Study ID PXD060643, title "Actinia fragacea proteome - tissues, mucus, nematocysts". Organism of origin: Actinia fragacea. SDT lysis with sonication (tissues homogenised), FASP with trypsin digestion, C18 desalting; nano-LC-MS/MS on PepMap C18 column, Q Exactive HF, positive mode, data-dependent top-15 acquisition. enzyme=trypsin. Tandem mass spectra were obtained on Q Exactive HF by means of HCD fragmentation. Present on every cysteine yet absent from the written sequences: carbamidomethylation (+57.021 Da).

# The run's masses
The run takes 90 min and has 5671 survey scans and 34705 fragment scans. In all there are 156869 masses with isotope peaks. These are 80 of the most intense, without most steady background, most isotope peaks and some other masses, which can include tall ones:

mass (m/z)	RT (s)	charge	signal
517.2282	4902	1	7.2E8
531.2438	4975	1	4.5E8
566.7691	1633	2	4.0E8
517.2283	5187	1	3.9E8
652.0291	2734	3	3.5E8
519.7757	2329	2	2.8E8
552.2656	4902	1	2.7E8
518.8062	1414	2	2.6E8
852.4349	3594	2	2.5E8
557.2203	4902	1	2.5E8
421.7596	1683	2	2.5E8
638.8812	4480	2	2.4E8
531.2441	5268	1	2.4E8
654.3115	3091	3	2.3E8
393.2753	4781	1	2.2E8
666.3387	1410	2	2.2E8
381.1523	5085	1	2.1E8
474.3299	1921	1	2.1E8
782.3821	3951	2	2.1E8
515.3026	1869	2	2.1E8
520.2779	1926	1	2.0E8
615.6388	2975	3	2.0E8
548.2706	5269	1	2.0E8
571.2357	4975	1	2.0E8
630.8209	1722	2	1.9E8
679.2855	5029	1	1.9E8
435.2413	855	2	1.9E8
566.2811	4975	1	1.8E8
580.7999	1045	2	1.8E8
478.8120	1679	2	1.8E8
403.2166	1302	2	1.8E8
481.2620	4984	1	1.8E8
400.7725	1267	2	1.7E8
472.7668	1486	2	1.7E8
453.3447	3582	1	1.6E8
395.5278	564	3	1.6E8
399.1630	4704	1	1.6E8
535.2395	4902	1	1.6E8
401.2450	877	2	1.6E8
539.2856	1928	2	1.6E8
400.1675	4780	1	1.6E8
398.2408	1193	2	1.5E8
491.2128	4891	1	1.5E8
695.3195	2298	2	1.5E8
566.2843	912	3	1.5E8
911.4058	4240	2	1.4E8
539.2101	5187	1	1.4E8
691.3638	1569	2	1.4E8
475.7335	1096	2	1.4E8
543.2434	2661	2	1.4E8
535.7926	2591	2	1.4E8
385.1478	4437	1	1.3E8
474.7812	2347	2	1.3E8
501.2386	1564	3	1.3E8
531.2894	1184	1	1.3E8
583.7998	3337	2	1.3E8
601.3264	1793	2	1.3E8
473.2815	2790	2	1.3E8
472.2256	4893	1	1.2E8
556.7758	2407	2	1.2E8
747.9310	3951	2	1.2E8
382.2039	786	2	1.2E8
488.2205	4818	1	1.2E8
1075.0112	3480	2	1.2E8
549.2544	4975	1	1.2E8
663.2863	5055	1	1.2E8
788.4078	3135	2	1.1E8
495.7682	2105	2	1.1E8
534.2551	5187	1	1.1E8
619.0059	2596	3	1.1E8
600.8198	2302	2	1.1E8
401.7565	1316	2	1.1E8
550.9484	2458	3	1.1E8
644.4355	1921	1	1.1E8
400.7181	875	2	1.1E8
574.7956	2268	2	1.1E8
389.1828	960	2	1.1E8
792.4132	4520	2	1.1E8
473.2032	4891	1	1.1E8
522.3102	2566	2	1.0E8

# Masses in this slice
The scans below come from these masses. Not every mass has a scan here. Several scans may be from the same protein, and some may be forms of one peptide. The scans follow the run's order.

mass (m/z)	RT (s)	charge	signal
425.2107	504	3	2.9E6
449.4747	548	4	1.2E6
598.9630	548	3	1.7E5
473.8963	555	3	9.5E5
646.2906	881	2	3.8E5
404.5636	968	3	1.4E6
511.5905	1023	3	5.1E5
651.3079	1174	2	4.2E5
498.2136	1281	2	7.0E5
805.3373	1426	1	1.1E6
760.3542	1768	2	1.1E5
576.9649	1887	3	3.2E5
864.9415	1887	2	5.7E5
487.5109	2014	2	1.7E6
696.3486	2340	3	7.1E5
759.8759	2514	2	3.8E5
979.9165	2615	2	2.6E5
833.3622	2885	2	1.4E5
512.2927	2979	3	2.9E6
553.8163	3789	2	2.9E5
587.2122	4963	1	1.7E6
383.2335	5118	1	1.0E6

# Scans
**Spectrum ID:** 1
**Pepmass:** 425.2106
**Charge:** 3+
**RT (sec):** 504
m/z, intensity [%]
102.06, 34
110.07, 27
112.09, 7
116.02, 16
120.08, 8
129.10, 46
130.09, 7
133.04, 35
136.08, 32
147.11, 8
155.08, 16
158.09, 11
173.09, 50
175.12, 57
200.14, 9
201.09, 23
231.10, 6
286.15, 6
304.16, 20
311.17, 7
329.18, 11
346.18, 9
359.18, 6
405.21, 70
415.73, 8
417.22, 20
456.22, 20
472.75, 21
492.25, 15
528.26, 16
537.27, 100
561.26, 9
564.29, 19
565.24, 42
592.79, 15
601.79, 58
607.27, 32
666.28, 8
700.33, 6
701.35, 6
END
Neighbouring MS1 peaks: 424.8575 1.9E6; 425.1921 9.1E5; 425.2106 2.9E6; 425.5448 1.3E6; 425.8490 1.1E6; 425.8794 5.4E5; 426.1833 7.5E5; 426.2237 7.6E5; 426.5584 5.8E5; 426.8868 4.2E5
Best match: AEENIREQER
Match probability: 99%
Peak assignments: 537.27 -> y8++, 601.79 -> y9++, 175.12 -> y1, 173.09 -> a2, 102.06 -> imm(E), 201.09 -> b2, 472.75 -> y7++, 304.16 -> y2, 528.26 -> y8-H2O++, 592.79 -> y9-H2O++, 158.09 -> y1-NH3, 561.26 -> y4, 415.73 -> y6++, 112.09 -> imm(R-NH3), 359.18 -> y5++, 700.33 -> y5-NH3, 286.15 -> y2-H2O

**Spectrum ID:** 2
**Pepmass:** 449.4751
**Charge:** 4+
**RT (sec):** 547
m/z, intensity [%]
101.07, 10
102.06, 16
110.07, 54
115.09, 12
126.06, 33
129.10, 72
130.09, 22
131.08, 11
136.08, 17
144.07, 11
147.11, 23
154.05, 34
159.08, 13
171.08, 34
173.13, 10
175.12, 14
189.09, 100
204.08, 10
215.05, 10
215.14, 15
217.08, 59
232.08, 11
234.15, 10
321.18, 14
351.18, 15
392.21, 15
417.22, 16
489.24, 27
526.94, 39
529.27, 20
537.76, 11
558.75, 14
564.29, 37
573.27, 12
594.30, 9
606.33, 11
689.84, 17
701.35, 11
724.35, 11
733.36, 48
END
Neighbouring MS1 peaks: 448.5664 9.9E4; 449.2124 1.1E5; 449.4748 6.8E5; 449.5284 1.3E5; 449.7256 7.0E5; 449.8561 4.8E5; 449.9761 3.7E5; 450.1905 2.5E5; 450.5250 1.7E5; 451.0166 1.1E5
Best match: SELSGLREEHQHASSK
Match probability: 99%
Peak assignments: 189.09 -> a2, 129.10 -> y1-H2O, 217.08 -> b2, 110.07 -> imm(H), 733.36 -> y13++, 526.94 -> y14+++, 489.24 -> y13+++, 147.11 -> y1, 130.09 -> y1-NH3, 529.27 -> y5, 689.84 -> y12++, 102.06 -> imm(E), 392.21 -> y4, 321.18 -> y3, 159.08 -> internal-AS, 724.35 -> y13-H2O++, 131.08 -> internal-AS-CO, 101.07 -> imm(Q), 234.15 -> y2

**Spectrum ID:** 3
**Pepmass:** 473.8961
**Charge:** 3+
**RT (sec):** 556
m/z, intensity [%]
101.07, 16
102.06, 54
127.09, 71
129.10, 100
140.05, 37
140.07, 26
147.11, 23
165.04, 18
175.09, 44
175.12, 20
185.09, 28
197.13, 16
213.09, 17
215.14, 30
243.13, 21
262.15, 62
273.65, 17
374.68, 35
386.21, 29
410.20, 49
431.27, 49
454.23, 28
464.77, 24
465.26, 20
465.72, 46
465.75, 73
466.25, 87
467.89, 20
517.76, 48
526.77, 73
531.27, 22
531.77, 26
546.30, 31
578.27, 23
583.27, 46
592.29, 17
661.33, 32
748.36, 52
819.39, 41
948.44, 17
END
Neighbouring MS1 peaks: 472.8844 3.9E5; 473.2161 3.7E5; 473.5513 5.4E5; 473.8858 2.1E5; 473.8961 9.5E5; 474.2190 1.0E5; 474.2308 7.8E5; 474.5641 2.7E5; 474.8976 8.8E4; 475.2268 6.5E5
Best match: QTELEASDDQRK
Match probability: 99%
Peak assignments: 129.10 -> y1-H2O, 102.06 -> imm(E), 748.36 -> y6, 410.20 -> y7++, 431.27 -> y3, 465.72 -> y8-H2O++, 583.27 -> b5-H2O, 819.39 -> y7, 374.68 -> y6++, 661.33 -> y5, 546.30 -> y4, 454.23 -> b4-H2O, 531.77 -> y9++ isotope, 147.11 -> y1, 531.27 -> y9++, 467.89 -> precursor-H2O+++, 273.65 -> y4++, 213.09 -> b2-NH3, 948.44 -> y8, 101.07 -> a1

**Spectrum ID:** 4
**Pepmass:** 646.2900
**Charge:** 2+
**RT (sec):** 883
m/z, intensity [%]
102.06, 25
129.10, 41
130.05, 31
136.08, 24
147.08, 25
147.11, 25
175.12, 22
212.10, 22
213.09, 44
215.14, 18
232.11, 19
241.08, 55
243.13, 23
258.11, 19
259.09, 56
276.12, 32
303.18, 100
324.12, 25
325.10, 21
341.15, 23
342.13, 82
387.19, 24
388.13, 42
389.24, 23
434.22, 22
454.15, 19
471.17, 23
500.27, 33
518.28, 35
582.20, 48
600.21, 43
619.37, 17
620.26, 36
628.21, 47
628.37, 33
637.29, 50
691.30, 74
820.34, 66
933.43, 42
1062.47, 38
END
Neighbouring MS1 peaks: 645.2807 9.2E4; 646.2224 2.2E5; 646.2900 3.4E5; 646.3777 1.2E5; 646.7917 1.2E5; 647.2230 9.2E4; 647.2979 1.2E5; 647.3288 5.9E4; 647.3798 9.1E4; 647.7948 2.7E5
Against scan 3, this peptide measures about 128.10 Da lighter. Shifted by that mass: scan 3's y3 to 303.18 (y2 here), y6 to 620.26 (y5 here), y7 to 691.30 (y6 here), y8 to 820.34 (y7 here).
Best match: QTELEASDDQR
Match probability: 99%
Peak assignments: 303.18 -> y2, 342.13 -> b3-NH3, 691.30 -> y6, 820.34 -> y7, 637.29 -> precursor-H2O++, 213.09 -> b2-NH3, 933.43 -> y8, 1062.47 -> y9, 620.26 -> y5, 102.06 -> imm(E), 341.15 -> b3-H2O, 243.13 -> internal-EL, 175.12 -> y1, 212.10 -> b2-H2O, 215.14 -> internal-EL-CO

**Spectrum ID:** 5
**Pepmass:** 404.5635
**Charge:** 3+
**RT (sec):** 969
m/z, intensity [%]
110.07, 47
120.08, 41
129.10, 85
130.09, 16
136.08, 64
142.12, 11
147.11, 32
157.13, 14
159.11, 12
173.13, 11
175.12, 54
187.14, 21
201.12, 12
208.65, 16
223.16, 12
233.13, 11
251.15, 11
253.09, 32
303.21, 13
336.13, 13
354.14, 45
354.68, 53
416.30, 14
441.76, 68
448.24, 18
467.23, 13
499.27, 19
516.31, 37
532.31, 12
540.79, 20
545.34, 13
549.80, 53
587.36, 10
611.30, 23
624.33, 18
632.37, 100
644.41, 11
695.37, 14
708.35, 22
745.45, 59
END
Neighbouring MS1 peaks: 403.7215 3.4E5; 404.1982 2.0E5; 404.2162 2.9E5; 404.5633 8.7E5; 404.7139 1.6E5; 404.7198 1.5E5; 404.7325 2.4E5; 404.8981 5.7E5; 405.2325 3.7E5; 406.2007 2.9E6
Best match: LTDHISELKR
Match probability: 99%
Peak assignments: 632.37 -> y5, 441.76 -> y7++, 745.45 -> y6, 175.12 -> y1, 549.80 -> y9++, 110.07 -> imm(H), 354.14 -> internal-TDH, 253.09 -> internal-DH, 187.14 -> a2, 540.79 -> y9-H2O++, 499.27 -> y8++, 208.65 -> y3++, 416.30 -> y3, 545.34 -> y4, 303.21 -> y2, 467.23 -> b4, 336.13 -> internal-TDH-H2O, 201.12 -> internal-IS, 223.16 -> internal-HI-CO, 251.15 -> internal-HI, 173.13 -> internal-IS-CO

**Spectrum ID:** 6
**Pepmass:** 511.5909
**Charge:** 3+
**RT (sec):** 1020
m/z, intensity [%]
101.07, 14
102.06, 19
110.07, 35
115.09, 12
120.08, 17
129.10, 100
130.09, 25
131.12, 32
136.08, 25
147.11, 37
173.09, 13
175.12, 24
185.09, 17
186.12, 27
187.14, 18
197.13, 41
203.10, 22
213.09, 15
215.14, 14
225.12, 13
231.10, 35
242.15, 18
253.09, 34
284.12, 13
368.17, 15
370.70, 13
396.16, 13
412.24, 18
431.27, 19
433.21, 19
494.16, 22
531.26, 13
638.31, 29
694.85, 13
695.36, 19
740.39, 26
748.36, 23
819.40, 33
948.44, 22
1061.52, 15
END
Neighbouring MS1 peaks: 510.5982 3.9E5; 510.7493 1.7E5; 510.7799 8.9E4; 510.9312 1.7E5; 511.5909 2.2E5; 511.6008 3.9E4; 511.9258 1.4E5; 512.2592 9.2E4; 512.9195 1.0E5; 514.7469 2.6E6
Against scan 3, this peptide measures about 113.08 Da heavier. Shared peaks include scan 3's y1, y3, y6, y7, y8 and y9++.
Best match: LQTELEASDDQRK
Match probability: 99%
Peak assignments: 129.10 -> y1-H2O, 147.11 -> y1, 819.40 -> y7, 130.09 -> y1-NH3, 748.36 -> y6, 948.44 -> y8, 431.27 -> y3, 102.06 -> imm(E), 242.15 -> b2, 1061.52 -> y9, 101.07 -> imm(Q), 531.26 -> y9++, 225.12 -> b2-NH3

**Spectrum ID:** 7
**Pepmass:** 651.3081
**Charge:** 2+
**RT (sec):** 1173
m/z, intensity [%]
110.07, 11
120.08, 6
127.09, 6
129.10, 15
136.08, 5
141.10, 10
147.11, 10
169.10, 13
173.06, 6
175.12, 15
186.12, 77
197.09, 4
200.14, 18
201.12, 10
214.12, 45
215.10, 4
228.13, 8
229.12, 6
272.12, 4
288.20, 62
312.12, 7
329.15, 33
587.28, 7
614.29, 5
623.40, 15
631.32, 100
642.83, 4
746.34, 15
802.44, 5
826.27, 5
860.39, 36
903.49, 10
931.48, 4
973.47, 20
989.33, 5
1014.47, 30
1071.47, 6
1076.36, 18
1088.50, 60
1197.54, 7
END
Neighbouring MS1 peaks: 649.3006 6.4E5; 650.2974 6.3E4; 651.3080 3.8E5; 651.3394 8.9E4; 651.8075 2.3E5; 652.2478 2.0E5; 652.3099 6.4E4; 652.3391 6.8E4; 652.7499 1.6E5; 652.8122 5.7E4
Best match: NVDINDPNSASR
Match probability: 99%
Peak assignments: 631.32 -> y6, 186.12 -> a2, 1088.50 -> y10, 214.12 -> b2, 860.39 -> y8, 329.15 -> b3, 973.47 -> y9, 200.14 -> internal-IN-CO, 746.34 -> y7, 175.12 -> y1, 201.12 -> internal-DI-CO, 228.13 -> internal-IN, 312.12 -> b3-NH3, 1071.47 -> y10-NH3, 229.12 -> internal-DI, 614.29 -> y6-NH3, 215.10 -> internal-VD, 197.09 -> b2-NH3

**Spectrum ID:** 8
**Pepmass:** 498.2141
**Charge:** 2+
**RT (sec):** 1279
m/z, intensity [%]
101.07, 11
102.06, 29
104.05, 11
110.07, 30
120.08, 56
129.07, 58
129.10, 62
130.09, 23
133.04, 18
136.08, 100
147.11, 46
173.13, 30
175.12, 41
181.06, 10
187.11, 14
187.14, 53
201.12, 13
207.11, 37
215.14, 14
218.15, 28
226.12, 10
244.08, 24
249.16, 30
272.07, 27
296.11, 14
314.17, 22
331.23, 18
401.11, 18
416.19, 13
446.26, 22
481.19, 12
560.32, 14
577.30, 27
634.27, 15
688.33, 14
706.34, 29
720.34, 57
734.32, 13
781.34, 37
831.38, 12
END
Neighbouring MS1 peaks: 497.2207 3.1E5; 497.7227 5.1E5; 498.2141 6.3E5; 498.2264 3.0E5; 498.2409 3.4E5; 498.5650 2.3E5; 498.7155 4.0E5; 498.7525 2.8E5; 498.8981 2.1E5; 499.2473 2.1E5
Best match: ECEMDLAK
Match probability: 99%
Peak assignments: 129.10 -> y1-H2O, 147.11 -> y1, 102.06 -> a1, 706.34 -> y6, 218.15 -> y2, 577.30 -> y5, 272.07 -> b2-H2O, 130.09 -> y1-NH3, 446.26 -> y4, 331.23 -> y3, 133.04 -> imm(C(cam)), 401.11 -> b3-H2O, 688.33 -> y6-H2O, 201.12 -> y2-NH3, 104.05 -> imm(M)

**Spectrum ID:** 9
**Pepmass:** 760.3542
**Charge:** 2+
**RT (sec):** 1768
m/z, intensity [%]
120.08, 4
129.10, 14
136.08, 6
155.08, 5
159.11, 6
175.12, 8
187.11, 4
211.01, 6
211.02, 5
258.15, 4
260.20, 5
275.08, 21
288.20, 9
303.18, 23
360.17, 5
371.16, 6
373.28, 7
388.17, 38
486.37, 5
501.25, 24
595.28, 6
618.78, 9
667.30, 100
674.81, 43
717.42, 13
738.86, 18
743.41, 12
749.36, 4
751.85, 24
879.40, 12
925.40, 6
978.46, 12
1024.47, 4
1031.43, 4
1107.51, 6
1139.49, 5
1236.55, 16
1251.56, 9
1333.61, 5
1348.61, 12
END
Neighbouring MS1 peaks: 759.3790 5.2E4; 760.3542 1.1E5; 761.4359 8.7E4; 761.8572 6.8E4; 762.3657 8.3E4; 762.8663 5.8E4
Best match: SVPPDVTNDYEQR
Match probability: 99%
Peak assignments: 667.30 -> y11++, 751.85 -> precursor-NH3++, 303.18 -> y2, 1236.55 -> y10, 618.78 -> y10++, 175.12 -> y1, 136.08 -> imm(Y), 595.28 -> y4, 159.11 -> a2, 925.40 -> y7, 1139.49 -> y9, 1333.61 -> y11, 1024.47 -> y8, 187.11 -> b2

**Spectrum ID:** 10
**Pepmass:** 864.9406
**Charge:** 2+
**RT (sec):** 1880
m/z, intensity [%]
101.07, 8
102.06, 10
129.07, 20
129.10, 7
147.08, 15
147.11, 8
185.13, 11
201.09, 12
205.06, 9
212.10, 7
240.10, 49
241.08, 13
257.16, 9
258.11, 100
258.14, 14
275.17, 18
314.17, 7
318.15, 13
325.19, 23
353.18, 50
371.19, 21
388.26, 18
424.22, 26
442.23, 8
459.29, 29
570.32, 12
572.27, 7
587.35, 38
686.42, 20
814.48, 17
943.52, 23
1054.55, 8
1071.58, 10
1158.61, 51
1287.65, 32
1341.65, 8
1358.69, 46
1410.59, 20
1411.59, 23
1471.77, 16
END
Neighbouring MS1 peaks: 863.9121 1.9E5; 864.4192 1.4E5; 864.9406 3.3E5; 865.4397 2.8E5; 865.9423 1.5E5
Best match: EQIAESQEQVQALQK
Match probability: 99%
Peak assignments: 258.11 -> b2, 1158.61 -> y10, 353.18 -> b3-H2O, 240.10 -> b2-H2O, 1358.69 -> y12, 587.35 -> y5, 1287.65 -> y11, 459.29 -> y4, 424.22 -> b4-H2O, 943.52 -> y8, 371.19 -> b3, 686.42 -> y6, 388.26 -> y3, 275.17 -> y2, 814.48 -> y7, 1471.77 -> y13, 258.14 -> y2-NH3, 241.08 -> b2-NH3, 201.09 -> internal-AE, 570.32 -> y5-NH3, 185.13 -> internal-IA, 1071.58 -> y9, 102.06 -> a1, 257.16 -> y2-H2O, 147.11 -> y1, 1054.55 -> y9-NH3, 442.23 -> b4, 101.07 -> imm(Q), 314.17 -> internal-IAE, 129.10 -> y1-H2O

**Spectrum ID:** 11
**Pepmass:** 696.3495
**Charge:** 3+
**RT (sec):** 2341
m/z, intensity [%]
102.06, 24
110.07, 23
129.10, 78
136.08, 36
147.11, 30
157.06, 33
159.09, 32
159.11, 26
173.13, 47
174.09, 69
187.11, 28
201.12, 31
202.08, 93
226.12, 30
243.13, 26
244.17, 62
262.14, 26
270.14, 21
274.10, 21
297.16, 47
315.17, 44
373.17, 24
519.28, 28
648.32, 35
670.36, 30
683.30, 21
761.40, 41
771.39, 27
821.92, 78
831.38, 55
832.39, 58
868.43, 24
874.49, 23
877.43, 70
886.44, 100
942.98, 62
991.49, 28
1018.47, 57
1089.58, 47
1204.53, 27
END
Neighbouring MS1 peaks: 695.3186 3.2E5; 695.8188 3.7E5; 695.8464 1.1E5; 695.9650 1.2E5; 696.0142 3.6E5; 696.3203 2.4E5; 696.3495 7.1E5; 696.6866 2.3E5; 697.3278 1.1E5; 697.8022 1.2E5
Best match: NSIETSDHLSQLLEEKDK as its M+1 isotope
Match probability: 99%
Peak assignments: 886.44 -> y15++, 202.08 -> b2, 129.10 -> y1-H2O, 821.92 -> y14++, 877.43 -> y15-H2O++, 174.09 -> a2, 942.98 -> y16++, 173.13 -> internal-SI-CO, 297.16 -> b3-H2O, 1089.58 -> y9, 315.17 -> b3, 761.40 -> y6, 648.32 -> y5, 201.12 -> internal-SI, 147.11 -> y1, 670.36 -> y11++, 519.28 -> y4, 187.11 -> y3-NH3++, 771.39 -> y13++, 243.13 -> internal-IE, 262.14 -> y2, 102.06 -> imm(E), 373.17 -> internal-EKD, 110.07 -> imm(H), 874.49 -> y7

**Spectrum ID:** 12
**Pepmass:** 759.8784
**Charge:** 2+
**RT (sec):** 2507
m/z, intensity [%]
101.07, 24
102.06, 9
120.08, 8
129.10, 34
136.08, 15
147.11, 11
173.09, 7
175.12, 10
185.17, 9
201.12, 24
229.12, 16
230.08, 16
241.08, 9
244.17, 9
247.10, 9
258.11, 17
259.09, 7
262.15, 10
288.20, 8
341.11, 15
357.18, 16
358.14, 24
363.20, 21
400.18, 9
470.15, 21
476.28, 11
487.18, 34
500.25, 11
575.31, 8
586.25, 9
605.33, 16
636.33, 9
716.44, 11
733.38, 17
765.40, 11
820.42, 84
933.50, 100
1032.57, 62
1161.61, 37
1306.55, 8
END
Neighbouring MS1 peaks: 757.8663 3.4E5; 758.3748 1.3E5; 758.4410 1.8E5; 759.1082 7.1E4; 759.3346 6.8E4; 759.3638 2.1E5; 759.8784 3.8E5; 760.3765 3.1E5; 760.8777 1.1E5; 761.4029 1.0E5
Best match: DNQEVLSQELTSR
Match probability: 99%
Peak assignments: 933.50 -> y8, 820.42 -> y7, 1032.57 -> y9, 1161.61 -> y10, 487.18 -> b4, 358.14 -> b3, 201.12 -> internal-LS, 101.07 -> imm(Q), 470.15 -> b4-NH3, 363.20 -> y3, 258.11 -> internal-QE, 733.38 -> y6, 357.18 -> internal-QEV, 605.33 -> y5, 230.08 -> b2, 229.12 -> internal-EV, 341.11 -> b3-NH3, 476.28 -> y4, 175.12 -> y1, 262.15 -> y2, 636.33 -> y11-H2O++, 586.25 -> b5, 102.06 -> imm(E)

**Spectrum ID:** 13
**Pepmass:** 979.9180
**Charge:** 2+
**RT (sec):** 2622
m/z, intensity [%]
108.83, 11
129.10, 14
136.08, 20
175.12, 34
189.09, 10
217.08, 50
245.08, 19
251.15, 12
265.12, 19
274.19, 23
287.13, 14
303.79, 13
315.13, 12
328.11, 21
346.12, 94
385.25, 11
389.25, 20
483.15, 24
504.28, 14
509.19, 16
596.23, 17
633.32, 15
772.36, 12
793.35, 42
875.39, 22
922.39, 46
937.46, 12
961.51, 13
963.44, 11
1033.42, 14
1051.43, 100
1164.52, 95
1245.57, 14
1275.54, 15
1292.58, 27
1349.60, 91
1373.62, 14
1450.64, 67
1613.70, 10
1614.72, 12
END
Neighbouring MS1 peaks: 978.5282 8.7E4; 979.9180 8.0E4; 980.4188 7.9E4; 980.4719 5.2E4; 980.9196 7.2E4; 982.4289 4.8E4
Best match: TDEYTGQLEQ(deam)CEDTIR
Match probability: 99%
Peak assignments: 1051.43 -> y8, 1164.52 -> y9, 346.12 -> b3, 1349.60 -> y11, 1450.64 -> y12, 217.08 -> b2, 922.39 -> y7, 793.35 -> y6, 175.12 -> y1, 1292.58 -> y10, 328.11 -> b3-H2O, 389.25 -> y3, 136.08 -> imm(Y), 245.08 -> internal-DE, 265.12 -> internal-YT, 509.19 -> b4, 633.32 -> y5, 504.28 -> y4, 1033.42 -> y8-H2O, 287.13 -> internal-TGQ, 1614.72 -> y13 isotope, 189.09 -> a2, 1613.70 -> y13

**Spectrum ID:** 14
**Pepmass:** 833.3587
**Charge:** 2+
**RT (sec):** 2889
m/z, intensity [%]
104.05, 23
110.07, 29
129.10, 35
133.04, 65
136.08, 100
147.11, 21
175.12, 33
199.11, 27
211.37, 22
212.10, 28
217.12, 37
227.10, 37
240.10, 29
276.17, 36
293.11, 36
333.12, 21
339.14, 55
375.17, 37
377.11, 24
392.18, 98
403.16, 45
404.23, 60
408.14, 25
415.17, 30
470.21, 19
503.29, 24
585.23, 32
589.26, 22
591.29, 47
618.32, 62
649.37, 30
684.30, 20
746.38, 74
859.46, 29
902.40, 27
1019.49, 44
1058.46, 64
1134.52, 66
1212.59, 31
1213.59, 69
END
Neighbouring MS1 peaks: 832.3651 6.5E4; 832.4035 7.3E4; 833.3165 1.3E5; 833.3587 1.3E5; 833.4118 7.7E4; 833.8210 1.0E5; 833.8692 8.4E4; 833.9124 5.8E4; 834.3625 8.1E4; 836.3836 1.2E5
Best match: (pyro)-QQYEDCLQDVQTR
Match probability: 90%
Peak assignments: 136.08 -> imm(Y), 746.38 -> y6, 1134.52 -> y9, 133.04 -> imm(C(cam)), 618.32 -> y5, 404.23 -> y3, 403.16 -> b3, 1019.49 -> y8, 375.17 -> a3, 276.17 -> y2, 293.11 -> internal-YE, 175.12 -> y1, 859.46 -> y7, 240.10 -> b2, 212.10 -> a2, 408.14 -> internal-YED, 503.29 -> y4

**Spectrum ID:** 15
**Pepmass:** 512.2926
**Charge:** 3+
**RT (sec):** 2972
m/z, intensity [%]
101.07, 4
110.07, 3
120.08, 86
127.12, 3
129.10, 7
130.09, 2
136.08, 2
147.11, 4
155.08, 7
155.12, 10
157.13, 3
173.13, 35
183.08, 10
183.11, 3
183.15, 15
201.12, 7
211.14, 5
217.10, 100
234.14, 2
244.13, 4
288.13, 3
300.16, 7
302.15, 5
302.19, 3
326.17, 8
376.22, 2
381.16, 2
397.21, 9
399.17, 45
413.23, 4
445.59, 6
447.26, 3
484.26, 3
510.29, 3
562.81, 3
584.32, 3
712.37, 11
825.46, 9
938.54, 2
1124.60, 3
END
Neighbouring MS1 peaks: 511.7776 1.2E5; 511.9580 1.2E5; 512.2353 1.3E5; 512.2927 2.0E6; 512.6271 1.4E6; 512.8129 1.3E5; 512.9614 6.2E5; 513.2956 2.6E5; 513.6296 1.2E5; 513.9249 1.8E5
Best match: TVPLDAILGAHAAASK
Match probability: 99%
Peak assignments: 173.13 -> a2, 712.37 -> y8, 397.21 -> internal-PLDA, 825.46 -> y9, 326.17 -> internal-PLD, 201.12 -> b2, 129.10 -> y1-H2O, 300.16 -> internal-LDA, 445.59 -> y14+++, 413.23 -> y9++, 147.11 -> y1, 562.81 -> y12++, 447.26 -> y5, 183.11 -> b2-H2O, 510.29 -> internal-PLDAI, 584.32 -> y6, 110.07 -> imm(H), 1124.60 -> y12, 938.54 -> y10, 234.14 -> y2, 376.22 -> y4, 130.09 -> y1-NH3

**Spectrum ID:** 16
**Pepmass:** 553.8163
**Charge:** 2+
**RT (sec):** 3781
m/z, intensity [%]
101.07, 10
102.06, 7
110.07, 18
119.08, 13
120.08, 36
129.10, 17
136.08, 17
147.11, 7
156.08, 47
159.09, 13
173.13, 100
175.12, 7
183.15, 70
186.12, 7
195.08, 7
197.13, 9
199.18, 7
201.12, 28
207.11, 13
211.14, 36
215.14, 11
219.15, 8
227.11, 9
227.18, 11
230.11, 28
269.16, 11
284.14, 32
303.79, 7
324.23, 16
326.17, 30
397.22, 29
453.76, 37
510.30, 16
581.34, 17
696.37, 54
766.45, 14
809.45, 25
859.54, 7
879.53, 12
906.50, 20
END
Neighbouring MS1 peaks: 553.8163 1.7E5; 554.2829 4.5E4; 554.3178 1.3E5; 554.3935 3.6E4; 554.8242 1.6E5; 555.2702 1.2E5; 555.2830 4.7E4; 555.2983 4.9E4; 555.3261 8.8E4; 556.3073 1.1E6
Relative to scan 15, the neutral mass is about 428.24 Da lighter. Recurring here: scan 15's b2. Shifted by that mass: that scan's y6 to 156.08 (y1 here), y8 to 284.14 (y3 here), y9 to 397.22 (y4 here), y10 to 510.30 (y5 here), y12 to 696.37 (y7 here).
Best match: TVPLDAILGAH
Match probability: 99%
Peak assignments: 173.13 -> a2, 183.15 -> internal-PL-CO, 696.37 -> y7, 156.08 -> y1, 453.76 -> y9++, 211.14 -> internal-PL, 284.14 -> y3, 326.17 -> internal-PLD, 397.22 -> y4, 201.12 -> b2, 809.45 -> y8, 906.50 -> y9, 110.07 -> imm(H), 581.34 -> y6, 510.30 -> y5, 227.18 -> internal-IL, 227.11 -> y2, 197.13 -> internal-VP, 199.18 -> internal-IL-CO

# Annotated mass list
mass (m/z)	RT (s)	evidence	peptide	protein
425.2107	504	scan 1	AEENIREQER	Centrosome-associated protein CEP250-like (A0A6P8HHX7)
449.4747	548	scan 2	SELSGLREEHQHASSK	Centrosome-associated protein CEP250-like (A0A6P8HHX7)
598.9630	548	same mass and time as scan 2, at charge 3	SELSGLREEHQHASSK	Centrosome-associated protein CEP250-like (A0A6P8HHX7)
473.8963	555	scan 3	QTELEASDDQRK	Centrosome-associated protein CEP250-like (A0A6P8HHX7)
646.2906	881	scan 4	QTELEASDDQR	Centrosome-associated protein CEP250-like (A0A6P8HHX7)
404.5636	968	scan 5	LTDHISELKR	Centrosome-associated protein CEP250-like (A0A6P8HHX7)
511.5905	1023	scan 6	LQTELEASDDQRK	Centrosome-associated protein CEP250-like (A0A6P8HHX7)
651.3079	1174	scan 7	NVDINDPNSASR	Myelin transcription factor 1-like protein (A0A6P8HUE4)
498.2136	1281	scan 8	ECEMDLAK	Centrosome-associated protein CEP250-like (A0A6P8HHX7)
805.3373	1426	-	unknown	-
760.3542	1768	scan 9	SVPPDVTNDYEQR	Centrosome-associated protein CEP250-like (A0A6P8HHX7)
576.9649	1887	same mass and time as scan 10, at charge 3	EQIAESQEQVQALQK	Centrosome-associated protein CEP250-like (A0A6P8HHX7)
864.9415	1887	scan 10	EQIAESQEQVQALQK	Centrosome-associated protein CEP250-like (A0A6P8HHX7)
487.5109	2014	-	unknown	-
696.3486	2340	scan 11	NSIETSDHLSQLLEEKDK as its M+1 isotope	Centrosome-associated protein CEP250-like (A0A6P8HHX7)
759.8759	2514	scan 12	DNQEVLSQELTSR	Centrosome-associated protein CEP250-like (A0A6P8HHX7)
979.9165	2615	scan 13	TDEYTGQLEQ(deam)CEDTIR	Centrosome-associated protein CEP250-like (A0A6P8HHX7)
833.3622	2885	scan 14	(pyro)-QQYEDCLQDVQTR	Centrosome-associated protein CEP250-like (A0A6P8HHX7)
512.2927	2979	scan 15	TVPLDAILGAHAAASK	Centrosome-associated protein CEP250-like (A0A6P8HHX7)
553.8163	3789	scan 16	TVPLDAILGAH	Centrosome-associated protein CEP250-like (A0A6P8HHX7)
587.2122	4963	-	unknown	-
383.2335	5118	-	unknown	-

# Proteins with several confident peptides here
- Scans 1, 2, 3, 4, 5, 6, 8, 9, 10, 11, 12, 13, 14, 15 and 16: 15 peptides of Centrosome-associated protein CEP250-like (LOC116292767, A0A6P8HHX7, Actinia tenebrosa). These scans cover residues 187-202, 211-220, 308-315, 378-390, 394-406, 428-440, 498-512, 615-632, 639-654, 781-790, 797-809 and 827-842 of its 2282 residues.